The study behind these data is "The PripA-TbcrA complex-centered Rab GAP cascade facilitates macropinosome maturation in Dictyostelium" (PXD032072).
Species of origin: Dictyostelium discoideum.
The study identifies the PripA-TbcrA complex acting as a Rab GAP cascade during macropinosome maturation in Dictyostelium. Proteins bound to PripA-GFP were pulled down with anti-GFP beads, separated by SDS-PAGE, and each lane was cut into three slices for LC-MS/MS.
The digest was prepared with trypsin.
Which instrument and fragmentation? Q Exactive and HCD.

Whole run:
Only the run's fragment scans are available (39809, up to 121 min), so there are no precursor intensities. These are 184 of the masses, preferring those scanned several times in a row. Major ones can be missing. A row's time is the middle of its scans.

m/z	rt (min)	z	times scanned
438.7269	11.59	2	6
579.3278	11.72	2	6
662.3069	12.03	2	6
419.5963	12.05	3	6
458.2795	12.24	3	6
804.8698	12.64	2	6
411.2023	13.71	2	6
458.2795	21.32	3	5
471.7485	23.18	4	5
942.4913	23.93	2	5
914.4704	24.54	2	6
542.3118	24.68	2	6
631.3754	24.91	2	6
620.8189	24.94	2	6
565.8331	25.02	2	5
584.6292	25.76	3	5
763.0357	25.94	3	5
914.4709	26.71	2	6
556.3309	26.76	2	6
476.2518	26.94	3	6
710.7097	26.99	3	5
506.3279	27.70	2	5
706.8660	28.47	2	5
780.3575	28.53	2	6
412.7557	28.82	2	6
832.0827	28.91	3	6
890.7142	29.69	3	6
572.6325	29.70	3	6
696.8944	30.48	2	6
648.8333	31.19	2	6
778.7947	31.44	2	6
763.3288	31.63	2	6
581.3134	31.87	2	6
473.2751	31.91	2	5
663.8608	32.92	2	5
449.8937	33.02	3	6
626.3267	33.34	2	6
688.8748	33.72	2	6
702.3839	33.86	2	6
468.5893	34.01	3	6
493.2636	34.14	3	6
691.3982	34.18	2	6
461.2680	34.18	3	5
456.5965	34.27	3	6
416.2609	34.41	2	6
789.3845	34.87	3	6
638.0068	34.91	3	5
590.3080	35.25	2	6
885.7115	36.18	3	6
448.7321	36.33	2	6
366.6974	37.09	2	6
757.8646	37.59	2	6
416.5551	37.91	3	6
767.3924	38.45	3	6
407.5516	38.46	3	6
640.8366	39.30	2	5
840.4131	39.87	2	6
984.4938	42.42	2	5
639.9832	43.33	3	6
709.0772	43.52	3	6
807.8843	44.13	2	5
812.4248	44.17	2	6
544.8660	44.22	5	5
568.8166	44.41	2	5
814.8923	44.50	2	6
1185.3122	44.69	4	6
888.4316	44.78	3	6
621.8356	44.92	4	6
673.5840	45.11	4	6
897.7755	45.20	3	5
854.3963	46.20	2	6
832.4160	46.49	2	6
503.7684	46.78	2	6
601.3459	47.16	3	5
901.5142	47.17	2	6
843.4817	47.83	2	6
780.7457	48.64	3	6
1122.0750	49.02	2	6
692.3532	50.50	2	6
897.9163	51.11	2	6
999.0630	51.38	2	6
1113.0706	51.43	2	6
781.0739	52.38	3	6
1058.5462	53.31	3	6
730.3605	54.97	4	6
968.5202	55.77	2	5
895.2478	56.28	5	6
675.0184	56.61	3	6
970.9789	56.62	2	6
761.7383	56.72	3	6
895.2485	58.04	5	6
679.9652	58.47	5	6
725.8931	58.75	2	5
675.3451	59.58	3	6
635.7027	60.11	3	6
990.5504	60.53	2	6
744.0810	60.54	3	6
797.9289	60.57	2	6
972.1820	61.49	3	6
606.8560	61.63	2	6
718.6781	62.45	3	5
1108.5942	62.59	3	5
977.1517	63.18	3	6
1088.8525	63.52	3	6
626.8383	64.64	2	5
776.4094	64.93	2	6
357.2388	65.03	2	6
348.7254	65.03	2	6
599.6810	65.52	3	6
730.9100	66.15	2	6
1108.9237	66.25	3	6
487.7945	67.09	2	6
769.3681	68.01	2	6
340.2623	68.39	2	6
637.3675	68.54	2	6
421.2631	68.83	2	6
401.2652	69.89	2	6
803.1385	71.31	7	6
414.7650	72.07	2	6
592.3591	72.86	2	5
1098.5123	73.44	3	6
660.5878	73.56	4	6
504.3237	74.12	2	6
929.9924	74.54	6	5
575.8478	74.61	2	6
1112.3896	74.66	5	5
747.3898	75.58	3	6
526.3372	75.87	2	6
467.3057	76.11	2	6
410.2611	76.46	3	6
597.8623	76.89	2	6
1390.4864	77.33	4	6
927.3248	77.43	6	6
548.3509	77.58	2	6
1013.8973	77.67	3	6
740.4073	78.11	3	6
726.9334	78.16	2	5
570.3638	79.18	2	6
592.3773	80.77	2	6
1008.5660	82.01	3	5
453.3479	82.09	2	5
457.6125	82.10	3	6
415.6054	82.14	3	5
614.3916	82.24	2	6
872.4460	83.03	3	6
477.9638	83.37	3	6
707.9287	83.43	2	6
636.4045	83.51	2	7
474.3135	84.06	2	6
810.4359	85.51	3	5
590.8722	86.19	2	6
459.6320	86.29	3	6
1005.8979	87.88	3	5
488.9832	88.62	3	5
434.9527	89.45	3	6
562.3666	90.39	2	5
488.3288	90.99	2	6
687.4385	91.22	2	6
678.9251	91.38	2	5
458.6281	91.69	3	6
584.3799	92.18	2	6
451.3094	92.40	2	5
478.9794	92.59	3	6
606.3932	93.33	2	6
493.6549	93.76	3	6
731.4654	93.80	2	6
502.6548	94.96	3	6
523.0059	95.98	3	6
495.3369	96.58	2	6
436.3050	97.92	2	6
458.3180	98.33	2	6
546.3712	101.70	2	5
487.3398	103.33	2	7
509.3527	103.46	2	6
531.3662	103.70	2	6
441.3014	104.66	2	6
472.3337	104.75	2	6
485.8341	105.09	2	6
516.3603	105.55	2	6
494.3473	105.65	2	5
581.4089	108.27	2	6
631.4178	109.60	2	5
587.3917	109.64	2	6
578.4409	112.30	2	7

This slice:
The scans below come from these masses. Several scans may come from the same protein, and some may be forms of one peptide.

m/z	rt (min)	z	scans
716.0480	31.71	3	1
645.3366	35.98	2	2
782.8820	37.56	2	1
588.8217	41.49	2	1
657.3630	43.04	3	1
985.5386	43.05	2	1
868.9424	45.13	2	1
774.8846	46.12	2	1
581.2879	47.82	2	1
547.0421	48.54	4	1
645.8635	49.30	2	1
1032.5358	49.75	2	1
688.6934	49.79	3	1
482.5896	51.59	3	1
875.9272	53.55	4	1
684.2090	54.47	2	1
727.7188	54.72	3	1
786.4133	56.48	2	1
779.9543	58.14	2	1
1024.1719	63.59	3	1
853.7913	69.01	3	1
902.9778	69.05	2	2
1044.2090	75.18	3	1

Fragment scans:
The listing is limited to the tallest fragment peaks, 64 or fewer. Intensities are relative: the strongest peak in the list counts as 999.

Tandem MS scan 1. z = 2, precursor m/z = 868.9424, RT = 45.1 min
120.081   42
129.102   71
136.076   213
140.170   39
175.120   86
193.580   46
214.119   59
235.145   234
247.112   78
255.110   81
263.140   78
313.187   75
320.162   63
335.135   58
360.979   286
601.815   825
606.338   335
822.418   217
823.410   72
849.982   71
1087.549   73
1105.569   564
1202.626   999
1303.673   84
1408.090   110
Peak assignments: y1 (175.120), y5 (606.338), y7 (822.418), y10 (1105.569), y11 (1202.626), y11++ (601.815), y12 (1303.673), b2 (263.140), b3 (320.162), y10-H2O (1087.549), a2 (235.145), int(YGN) (335.135), immonium F (120.081), immonium Y (136.076)
Sequences that fit: {"VYGNTPPSVTDFGVQR": "near certain"}
Protein: Monalysin Pore-forming domain-containing protein (DDB_G0273485, Q867F5)

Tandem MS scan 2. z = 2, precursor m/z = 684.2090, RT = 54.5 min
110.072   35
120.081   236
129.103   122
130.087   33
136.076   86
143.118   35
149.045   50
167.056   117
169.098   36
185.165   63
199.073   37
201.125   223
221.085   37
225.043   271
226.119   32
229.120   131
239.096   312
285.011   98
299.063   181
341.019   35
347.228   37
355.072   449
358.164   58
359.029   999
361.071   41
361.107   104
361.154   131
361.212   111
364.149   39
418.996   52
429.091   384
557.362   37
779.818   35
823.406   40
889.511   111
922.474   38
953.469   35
Peak assignments: none made
Sequences that fit: not identified

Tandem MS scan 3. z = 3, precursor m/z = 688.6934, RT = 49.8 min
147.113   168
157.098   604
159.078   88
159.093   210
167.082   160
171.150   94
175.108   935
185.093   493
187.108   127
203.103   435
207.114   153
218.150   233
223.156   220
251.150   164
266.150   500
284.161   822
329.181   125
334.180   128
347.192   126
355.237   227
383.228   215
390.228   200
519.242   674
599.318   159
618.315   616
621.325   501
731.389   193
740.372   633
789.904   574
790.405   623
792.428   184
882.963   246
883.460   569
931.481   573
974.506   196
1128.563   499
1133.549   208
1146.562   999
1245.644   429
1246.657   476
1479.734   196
Peak assignments: y1 (147.113), y2 (218.150), y3 (347.192), y5 (519.242), y6 (618.315), y7 (731.389), y9 (974.506), y11 (1146.562), y12 (1245.644), y14 (1479.734), y14++ (740.372), y15++ (789.904), y17++ (882.963), y18++ (931.481), y18+++ (621.325), b2 (203.103), y3-H2O (329.181), y11-H2O (1128.563), b2-H2O (185.093), a2 (175.108), int(VG) (157.098), int(SV) (187.108), int(PSV-H2O) (266.150), int(PSV) (284.161), int(PSVV) (383.228), y15++ M+1 (790.405), y12 M+1 (1246.657)
Sequences that fit: {"TTPSVVSFVGDDKLVGDEAK": "near certain"}
Protein: Heat shock 70-related protein 5 (DDB_G0285709, Q54MR6)

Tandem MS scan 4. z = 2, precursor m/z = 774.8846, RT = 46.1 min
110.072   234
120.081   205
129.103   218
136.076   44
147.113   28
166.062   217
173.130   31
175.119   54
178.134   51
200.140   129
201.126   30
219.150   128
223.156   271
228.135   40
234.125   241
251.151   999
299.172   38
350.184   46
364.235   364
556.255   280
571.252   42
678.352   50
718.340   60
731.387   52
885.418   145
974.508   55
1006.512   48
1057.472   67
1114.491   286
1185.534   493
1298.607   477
Peak assignments: y1 (175.119), y4 (556.255), y7 (885.418), y9 (1057.472), y10 (1114.491), y11 (1185.534), y12 (1298.607), y13++ (718.340), b2 (251.151), b3 (364.235), a2 (223.156), int(LAGG) (299.172), immonium H (110.072), immonium Y (136.076)
Sequences that fit: {"LHLAGGDLTDYMSR": "near certain"}
Protein: Putative actin-24 (act24, Q54HF1)

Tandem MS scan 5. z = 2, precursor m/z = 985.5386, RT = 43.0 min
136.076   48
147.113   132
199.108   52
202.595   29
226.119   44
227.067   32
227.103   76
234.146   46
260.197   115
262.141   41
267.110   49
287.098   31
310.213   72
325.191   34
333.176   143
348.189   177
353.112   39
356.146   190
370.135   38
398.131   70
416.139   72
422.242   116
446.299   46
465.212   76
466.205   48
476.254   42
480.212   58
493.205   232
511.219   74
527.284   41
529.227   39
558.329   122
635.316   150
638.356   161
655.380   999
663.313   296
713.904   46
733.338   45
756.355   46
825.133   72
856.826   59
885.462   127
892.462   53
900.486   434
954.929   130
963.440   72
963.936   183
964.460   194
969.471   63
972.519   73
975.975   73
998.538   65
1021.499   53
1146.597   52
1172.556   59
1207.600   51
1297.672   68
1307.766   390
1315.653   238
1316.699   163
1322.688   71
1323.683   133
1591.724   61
Peak assignments: y1 (147.113), y2 (234.146), y3 (348.189), y5 (558.329), y6 (655.380), y8 (885.462), y12 (1307.766), y16++ (900.486), b6 (663.313), b9 (972.519), y6-NH3 (638.356), y13-H2O++ (713.904), b12-H2O (1297.672), a6 (635.316), int(PE-CO) (199.108), int(PE) (227.103), int(EH) (267.110), int(PVL) (310.213), int(PLN) (325.191), int(PEE) (356.146), int(PPLN) (422.242), int(PEEH) (493.205)
Sequences that fit: {"VAPEEHPVLLTEPPLNSK": "near certain"}
Protein: Putative actin-24 (act24, Q54HF1)
Likely interfering peptide: EDGNILGHKLEYNYNSHNVYIM(ox)ADK/3 at m/z 985.14, with y2 (262.141), y3 (333.176), y4 (480.212), b5 (529.227), y8 (969.471)

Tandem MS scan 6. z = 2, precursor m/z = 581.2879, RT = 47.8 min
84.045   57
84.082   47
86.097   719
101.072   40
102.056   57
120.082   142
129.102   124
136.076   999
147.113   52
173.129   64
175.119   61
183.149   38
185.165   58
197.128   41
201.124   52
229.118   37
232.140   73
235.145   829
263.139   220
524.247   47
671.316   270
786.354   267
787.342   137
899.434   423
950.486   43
Peak assignments: y1 (175.119), y2 (232.140), y4 (524.247), y5 (671.316), y7 (899.434), b2 (263.139), a2 (235.145), int(ID-CO) (201.124), int(ID) (229.118), immonium E-H2O (84.045), immonium L/I (86.097), immonium E (102.056), immonium F (120.082), immonium Y (136.076)
Sequences that fit: {"YVIDFYEGR": "near certain"}
Protein: Probable holocytochrome-c-type synthase (cchl, Q552W5)

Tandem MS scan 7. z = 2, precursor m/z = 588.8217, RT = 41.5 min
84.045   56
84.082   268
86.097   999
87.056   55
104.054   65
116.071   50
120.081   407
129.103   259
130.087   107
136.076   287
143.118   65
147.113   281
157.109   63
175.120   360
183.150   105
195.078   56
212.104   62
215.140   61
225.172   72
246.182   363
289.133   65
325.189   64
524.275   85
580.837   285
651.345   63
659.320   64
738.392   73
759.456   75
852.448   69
Peak assignments: y1 (147.113), y2 (246.182), y4 (524.275), y7 (852.448), b2 (212.104), b3 (325.189), y1-H2O (129.103), y1-NH3 (130.087), b2-NH3 (195.078), a1 (87.056), int(TI) (215.140), immonium K-NH3 (84.082), immonium L/I (86.097), immonium Y (136.076)
Sequences that fit: {"NPLNTIYDVK": "near certain"}
Protein: Heat shock 70-related protein 5 (DDB_G0285709, Q54MR6)

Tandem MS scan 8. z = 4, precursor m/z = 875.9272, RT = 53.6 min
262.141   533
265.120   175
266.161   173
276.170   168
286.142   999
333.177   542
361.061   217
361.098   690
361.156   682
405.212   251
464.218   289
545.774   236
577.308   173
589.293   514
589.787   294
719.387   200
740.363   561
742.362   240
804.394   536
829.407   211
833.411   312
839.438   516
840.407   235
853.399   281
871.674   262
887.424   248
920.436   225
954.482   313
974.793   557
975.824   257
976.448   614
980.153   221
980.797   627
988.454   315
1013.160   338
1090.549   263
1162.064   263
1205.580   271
Peak assignments: none made
Sequences that fit: unassigned

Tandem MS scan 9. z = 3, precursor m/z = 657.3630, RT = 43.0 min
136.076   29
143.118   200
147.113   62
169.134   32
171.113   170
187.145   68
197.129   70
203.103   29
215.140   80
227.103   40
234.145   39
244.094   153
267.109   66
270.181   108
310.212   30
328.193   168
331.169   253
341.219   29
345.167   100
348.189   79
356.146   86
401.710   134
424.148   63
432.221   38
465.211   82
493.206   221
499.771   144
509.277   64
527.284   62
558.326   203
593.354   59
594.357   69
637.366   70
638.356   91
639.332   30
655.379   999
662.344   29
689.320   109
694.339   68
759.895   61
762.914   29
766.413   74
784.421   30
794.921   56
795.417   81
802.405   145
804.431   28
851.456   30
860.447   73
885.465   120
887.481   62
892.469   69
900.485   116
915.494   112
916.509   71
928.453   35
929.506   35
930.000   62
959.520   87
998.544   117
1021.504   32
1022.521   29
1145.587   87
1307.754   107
Same neutral mass as scan 5, at another charge and at about the same time. Shared peaks include scan 5's y1, y2, y3, y5, y6, y8, y12 and y16++.
Peak assignments: y1 (147.113), y2 (234.145), y3 (348.189), y5 (558.326), y6 (655.379), y6++ (328.193), y7 (784.421), y8 (885.465), y12 (1307.754), y16++ (900.485), b2 (171.113), y6-H2O (637.366), y6-NH3 (638.356), y7-H2O (766.413), b16-NH3++ (860.447), a2 (143.118), int(PV-CO) (169.134), int(LT-CO) (187.145), int(PV) (197.129), int(LT) (215.140), int(PE) (227.103), int(EH) (267.109), int(PVL) (310.212), int(PEE) (356.146), int(PEEH) (493.206)
Sequences that fit: {"VAPEEHPVLLTEPPLNSK": "near certain"}
Protein: Putative actin-24 (act24, Q54HF1)

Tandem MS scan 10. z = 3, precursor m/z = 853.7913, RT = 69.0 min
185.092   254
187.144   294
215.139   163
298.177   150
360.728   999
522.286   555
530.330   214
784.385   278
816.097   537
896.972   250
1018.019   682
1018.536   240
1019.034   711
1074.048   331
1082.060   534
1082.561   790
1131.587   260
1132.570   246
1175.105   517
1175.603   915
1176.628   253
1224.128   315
Peak assignments: y4 (530.330), y8++ (522.286), y14++ (896.972), y16++ (1018.019), y17++ (1082.060), y18++ (1131.587), y19++ (1175.105), b3 (298.177), y17++ M+1 (1082.561), y19++ M+1 (1175.603)
Sequences that fit: {"IPSVQNQLLNFFDNRQDILER": "very likely"}
Protein: Heat shock 70-related protein 5 (DDB_G0285709, Q54MR6)

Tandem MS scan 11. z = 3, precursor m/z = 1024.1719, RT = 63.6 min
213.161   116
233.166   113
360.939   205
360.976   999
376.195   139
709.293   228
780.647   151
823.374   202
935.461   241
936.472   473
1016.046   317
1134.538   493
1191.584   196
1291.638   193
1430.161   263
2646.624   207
Peak assignments: none made
Sequences that fit: unknown

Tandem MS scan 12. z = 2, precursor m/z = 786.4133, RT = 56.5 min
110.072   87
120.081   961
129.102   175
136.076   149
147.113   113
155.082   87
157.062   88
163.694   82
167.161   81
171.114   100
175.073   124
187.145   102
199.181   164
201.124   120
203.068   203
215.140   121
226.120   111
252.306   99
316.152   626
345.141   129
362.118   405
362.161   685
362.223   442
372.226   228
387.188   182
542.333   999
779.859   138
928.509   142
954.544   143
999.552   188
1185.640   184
Peak assignments: y1 (147.113), y5 (542.333), y9 (999.552), y10 (1185.640), b2 (203.068), b3 (316.152), b4 (387.188), y1-H2O (129.102), a2 (175.073), int(TQD) (345.141)
Sequences that fit: {"SDIAWTQDLPGLQK": "very likely"}
Protein: Monalysin Pore-forming domain-containing protein (DDB_G0273485, Q867F5)

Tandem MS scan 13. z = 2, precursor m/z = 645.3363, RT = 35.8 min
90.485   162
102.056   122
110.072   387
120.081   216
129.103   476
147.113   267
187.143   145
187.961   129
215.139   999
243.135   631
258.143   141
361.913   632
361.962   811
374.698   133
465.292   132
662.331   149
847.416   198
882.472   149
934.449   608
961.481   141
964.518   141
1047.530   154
Peak assignments: y1 (147.113), y6 (662.331), y8 (847.416), y9 (934.449), y10 (1047.530), b2 (243.135), y1-H2O (129.103), y2-H2O (258.143), a1 (102.056), a2 (215.139)
Sequences that fit: {"ELISNASDAIEK": "very likely"}
Protein: TNF receptor-associated protein 1 homolog, mitochondrial (trap1, Q86L04)

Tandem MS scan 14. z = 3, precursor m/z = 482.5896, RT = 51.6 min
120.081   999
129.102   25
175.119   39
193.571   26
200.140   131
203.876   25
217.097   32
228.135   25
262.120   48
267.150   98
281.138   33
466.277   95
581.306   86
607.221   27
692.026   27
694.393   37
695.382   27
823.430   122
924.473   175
Peak assignments: y1 (175.119), y3 (466.277), y4 (581.306), y5 (694.393), y6 (823.430), y7 (924.473), a2 (267.150), int(NL-CO) (200.140), int(NL) (228.135), int(FN) (262.120), immonium F (120.081)
Sequences that fit: {"FFNLTELDKYR": "near certain"}
Protein: Xaa-Pro dipeptidase (pepd, Q55E60)

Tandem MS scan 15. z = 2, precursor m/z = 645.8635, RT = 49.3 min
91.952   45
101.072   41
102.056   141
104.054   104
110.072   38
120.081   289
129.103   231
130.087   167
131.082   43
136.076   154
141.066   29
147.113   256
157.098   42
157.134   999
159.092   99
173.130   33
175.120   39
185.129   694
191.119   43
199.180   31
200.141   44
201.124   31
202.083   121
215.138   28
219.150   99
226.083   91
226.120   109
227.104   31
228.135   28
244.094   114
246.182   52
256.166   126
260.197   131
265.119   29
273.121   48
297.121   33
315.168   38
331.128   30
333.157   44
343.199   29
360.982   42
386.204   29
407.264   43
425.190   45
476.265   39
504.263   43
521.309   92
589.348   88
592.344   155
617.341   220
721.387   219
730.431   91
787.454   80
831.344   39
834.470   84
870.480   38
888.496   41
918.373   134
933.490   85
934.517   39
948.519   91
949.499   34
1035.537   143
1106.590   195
Peak assignments: y1 (147.113), y2 (260.197), y3 (407.264), y4 (521.309), y5 (592.344), y6 (721.387), y7 (834.470), y8 (948.519), y9 (1035.537), y10 (1106.590), b2 (185.129), b3 (256.166), b4 (343.199), y1-H2O (129.103), y1-NH3 (130.087), a2 (157.134), int(NL-CO) (200.141), int(SN) (202.083), int(NL) (228.135), int(ASN) (273.121), int(SNL) (315.168), int(ANF) (333.157), int(IASN) (386.204), immonium E (102.056), immonium F (120.081)
Sequences that fit: {"AIASNLEANFLK": "near certain"}
Protein: 26S proteasome regulatory subunit 10B (psmC6, Q54PJ1)

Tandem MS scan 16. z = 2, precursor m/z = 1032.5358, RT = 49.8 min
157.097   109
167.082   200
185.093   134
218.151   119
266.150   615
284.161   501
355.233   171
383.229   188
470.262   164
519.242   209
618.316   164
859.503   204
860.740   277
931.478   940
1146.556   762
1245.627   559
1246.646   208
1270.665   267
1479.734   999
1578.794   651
Same neutral mass as scan 3, at another charge and at about the same time. The peaks in common include scan 3's y2, y5, y6, y11, y12, y14 and y18++.
Peak assignments: y2 (218.151), y5 (519.242), y6 (618.316), y8 (859.503), y11 (1146.556), y12 (1245.627), y14 (1479.734), y15 (1578.794), y18++ (931.478), b2-H2O (185.093), int(VG) (157.097), int(PSV-H2O) (266.150), int(PSV) (284.161), int(PSVV) (383.229), int(PSVVS) (470.262)
Sequences that fit: {"TTPSVVSFVGDDKLVGDEAK": "very likely"}
Protein: Heat shock 70-related protein 5 (DDB_G0285709, Q54MR6)

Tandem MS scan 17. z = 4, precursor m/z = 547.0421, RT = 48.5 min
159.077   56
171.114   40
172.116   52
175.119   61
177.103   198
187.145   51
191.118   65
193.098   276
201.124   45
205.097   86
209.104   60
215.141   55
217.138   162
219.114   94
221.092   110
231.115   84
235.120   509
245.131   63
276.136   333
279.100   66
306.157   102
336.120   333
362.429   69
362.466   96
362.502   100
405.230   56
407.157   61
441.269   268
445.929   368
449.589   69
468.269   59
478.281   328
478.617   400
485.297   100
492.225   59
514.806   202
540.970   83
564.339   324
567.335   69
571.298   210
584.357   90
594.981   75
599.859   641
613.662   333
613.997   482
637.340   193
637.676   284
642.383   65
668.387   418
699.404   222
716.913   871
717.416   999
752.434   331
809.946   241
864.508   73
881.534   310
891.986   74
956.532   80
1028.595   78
Peak assignments: y1 (175.119), y4 (485.297), y5 (584.357), y8 (881.534), y8++ (441.269), y9 (1028.595), y9++ (514.806), y10++ (564.339), y11++ (599.859), y12++ (668.387), y12+++ (445.929), y13++ (716.913), y13+++ (478.281), y14++ (752.434), y15++ (809.946), y17+++ (613.662), y18+++ (637.340), b3 (276.136), y4-NH3 (468.269), y5-NH3 (567.335), y8-NH3 (864.508), int(AV) (171.114), int(GF-CO) (177.103), int(FA-CO) (191.118), int(GY-CO) (193.098), int(SI) (201.124), int(GF) (205.097), int(HA) (209.104), int(FA) (219.114), int(GY) (221.092), int(PH) (235.120), int(FP) (245.131), int(YD) (279.100), int(APH) (306.157), int(GYD) (336.120), int(AGYD) (407.157), y13+++ M+1 (478.617), y17+++ M+1 (613.997), y18+++ M+1 (637.676), y13++ M+1 (717.416)
Sequences that fit: {"AGFAGYDAPHAVFPSIVGRPR": "near certain"}
Protein: Putative actin-24 (act24, Q54HF1)

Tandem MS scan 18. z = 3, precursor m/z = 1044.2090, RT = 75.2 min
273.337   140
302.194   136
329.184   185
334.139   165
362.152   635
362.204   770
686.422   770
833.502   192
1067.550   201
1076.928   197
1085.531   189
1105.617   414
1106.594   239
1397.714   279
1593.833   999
Peak assignments: y6 (686.422), y7 (833.502), y10 (1105.617), y12 (1397.714), y14 (1593.833), b4 (329.184), b12-H2O (1067.550)
Sequences that fit: {"ATGVILDSGDGVSYTVPVYEGNTFPLSITR isolated at M+2": "toss-up"}
Protein: Putative actin-24 (act24, Q54HF1), if the peptide is right

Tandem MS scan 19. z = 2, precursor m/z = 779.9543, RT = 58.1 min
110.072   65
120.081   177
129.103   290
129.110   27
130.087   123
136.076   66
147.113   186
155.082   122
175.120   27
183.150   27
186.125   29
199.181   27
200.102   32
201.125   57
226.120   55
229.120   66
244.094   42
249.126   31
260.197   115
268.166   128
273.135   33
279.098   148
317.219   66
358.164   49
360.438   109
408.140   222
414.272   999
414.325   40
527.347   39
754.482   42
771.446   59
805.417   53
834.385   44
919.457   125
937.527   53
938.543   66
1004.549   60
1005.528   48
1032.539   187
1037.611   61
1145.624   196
Peak assignments: y1 (147.113), y2 (260.197), y3 (317.219), y4 (414.272), y7 (754.482), b2 (186.125), b7 (805.417), b8 (919.457), b9 (1032.539), b10 (1145.624), y1-H2O (129.103), y1-NH3 (130.087), a9 (1004.549), int(PG) (155.082), int(EN) (244.094), int(FT) (249.126), int(IPG) (268.166), immonium F (120.081)
Sequences that fit: {"KGEFTIENIIPGLK": "near certain"}
Protein: Mitochondrial outer membrane protein porin (porA, Q01501)

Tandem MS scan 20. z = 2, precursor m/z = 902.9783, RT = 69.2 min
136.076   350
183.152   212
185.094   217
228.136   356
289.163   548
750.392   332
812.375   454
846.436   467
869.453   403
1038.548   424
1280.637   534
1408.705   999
Peak assignments: y2 (289.163), y6 (812.375), y8 (1038.548), y10 (1280.637), y11 (1408.705), y14++ (846.436), b7-NH3 (750.392), a2 (183.152), int(PS) (185.094), int(VQ) (228.136)
Sequences that fit: {"IPSVQNQLLNFFDNR": "very likely"}
Protein: Heat shock 70-related protein 5 (DDB_G0285709, Q54MR6)

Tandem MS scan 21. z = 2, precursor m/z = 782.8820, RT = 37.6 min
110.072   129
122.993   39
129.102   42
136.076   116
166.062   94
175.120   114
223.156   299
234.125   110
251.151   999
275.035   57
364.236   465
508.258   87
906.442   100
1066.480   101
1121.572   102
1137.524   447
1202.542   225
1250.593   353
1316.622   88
Compared with scan 4, the neutral mass is about 15.99 Da heavier. Recurring here: scan 4's b2, b3 and y1.
Peak assignments: y1 (175.120), b2 (251.151), b3 (364.236), y10-CH4SO (1066.480), y11-CH4SO (1137.524), y12-CH4SO (1250.593), a2 (223.156), immonium H (110.072), immonium Y (136.076)
Sequences that fit: {"LHLAGGDLTDYM(ox)SR": "toss-up"}
Protein: Putative actin-24 (act24, Q54HF1), if the peptide is right

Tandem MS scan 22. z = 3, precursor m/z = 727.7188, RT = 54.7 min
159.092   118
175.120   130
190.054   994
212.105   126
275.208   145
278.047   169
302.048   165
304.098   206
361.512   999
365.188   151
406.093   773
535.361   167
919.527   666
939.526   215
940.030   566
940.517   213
Peak assignments: y2 (275.208), y4 (535.361), y8 (919.527), y17++ (939.526), b1 (190.054), b2 (304.098), int(NP) (212.105)
Sequences that fit: {"(ac)-M(ox)NPGLYADLTKPTADFIKK": "very likely"}
Protein: Mitochondrial outer membrane protein porin (porA, Q01501)

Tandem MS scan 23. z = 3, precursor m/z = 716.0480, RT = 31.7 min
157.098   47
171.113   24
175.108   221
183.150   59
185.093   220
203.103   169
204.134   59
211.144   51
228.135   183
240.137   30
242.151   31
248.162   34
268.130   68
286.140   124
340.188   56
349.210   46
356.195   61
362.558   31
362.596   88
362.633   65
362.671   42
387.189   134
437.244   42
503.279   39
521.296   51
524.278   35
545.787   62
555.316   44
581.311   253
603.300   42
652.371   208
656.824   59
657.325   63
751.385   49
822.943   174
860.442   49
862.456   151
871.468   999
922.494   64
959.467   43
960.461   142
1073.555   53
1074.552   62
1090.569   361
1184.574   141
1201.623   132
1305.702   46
Peak assignments: y2 (248.162), y3 (349.210), y3++ (175.108), y5 (521.296), y7 (751.385), y10 (1090.569), y10++ (545.787), y12 (1305.702), y15++ (822.943), y16++ (871.468), b2 (203.103), y16-H2O++ (862.456), b2-H2O (185.093), b3-H2O (286.140), b4-H2O (387.189), int(PL-CO) (183.150), int(PL) (211.144), int(PLE) (340.188), int(PPLE) (437.244), int(PPLES) (524.278), int(PLESK) (555.316), int(PPLESK) (652.371)
Sequences that fit: {"TTTTPPLESKPIETETATTK": "very likely"}
Protein: ATP-dependent protease ATPase subunit HslU (DDB_G0288593, Q54IQ2)

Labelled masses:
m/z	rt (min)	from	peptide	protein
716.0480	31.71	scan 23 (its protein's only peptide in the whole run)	TTTTPPLESKPIETETATTK	ATP-dependent protease ATPase subunit HslU (Q54IQ2) (rests on one peptide)
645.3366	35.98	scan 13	ELISNASDAIEK	trap1
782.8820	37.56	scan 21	LHLAGGDLTDYM(ox)SR (uncertain)	act24, if the peptide is right
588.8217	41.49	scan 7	NPLNTIYDVK	DDB_G0285709
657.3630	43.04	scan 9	VAPEEHPVLLTEPPLNSK	act24
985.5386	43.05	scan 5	VAPEEHPVLLTEPPLNSK	act24
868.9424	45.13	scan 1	VYGNTPPSVTDFGVQR	Monalysin Pore-forming domain-containing protein (Q867F5)
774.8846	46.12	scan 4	LHLAGGDLTDYMSR	act24
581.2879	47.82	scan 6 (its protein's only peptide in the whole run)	YVIDFYEGR	cchl (rests on one peptide)
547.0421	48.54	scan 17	AGFAGYDAPHAVFPSIVGRPR	act24
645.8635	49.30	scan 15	AIASNLEANFLK	psmC6
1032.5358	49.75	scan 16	TTPSVVSFVGDDKLVGDEAK	DDB_G0285709
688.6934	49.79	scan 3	TTPSVVSFVGDDKLVGDEAK	DDB_G0285709
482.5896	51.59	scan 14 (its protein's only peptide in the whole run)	FFNLTELDKYR	pepd (rests on one peptide)
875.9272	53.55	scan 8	no label	-
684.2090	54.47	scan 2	no label	-
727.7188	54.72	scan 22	(ac)-M(ox)NPGLYADLTKPTADFIKK	porA
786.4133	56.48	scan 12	SDIAWTQDLPGLQK	Monalysin Pore-forming domain-containing protein (Q867F5)
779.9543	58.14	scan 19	KGEFTIENIIPGLK	porA
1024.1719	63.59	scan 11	no label	-
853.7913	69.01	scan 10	IPSVQNQLLNFFDNRQDILER	DDB_G0285709
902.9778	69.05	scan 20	IPSVQNQLLNFFDNR	DDB_G0285709
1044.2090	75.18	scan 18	ATGVILDSGDGVSYTVPVYEGNTFPLSITR isolated at M+2 (uncertain)	act24, if the peptide is right

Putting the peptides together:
- Scans 1 and 12: 2 peptides of Monalysin Pore-forming domain-containing protein (DDB_G0273485, Q867F5). These scans cover residues 151-166 and 211-224 of its 303 residues.
- Scans 3, 7, 10, 16 and 20: 4 peptides of Heat shock 70-related protein 5 (DDB_G0285709, Q54MR6). These scans cover residues 37-56, 62-71 and 355-375 of its 517 residues.
- Scans 4, 5, 9 and 17: 3 peptides of Putative actin-24 (act24, Q54HF1). These scans cover residues 20-40, 97-114 and 179-192 of its 377 residues. Scans 18 and 21 may belong here too.
- Scans 19 and 22: 2 peptides of Mitochondrial outer membrane protein porin (porA, Q01501). These scans cover residues 1-19 and 80-93 of its 275 residues.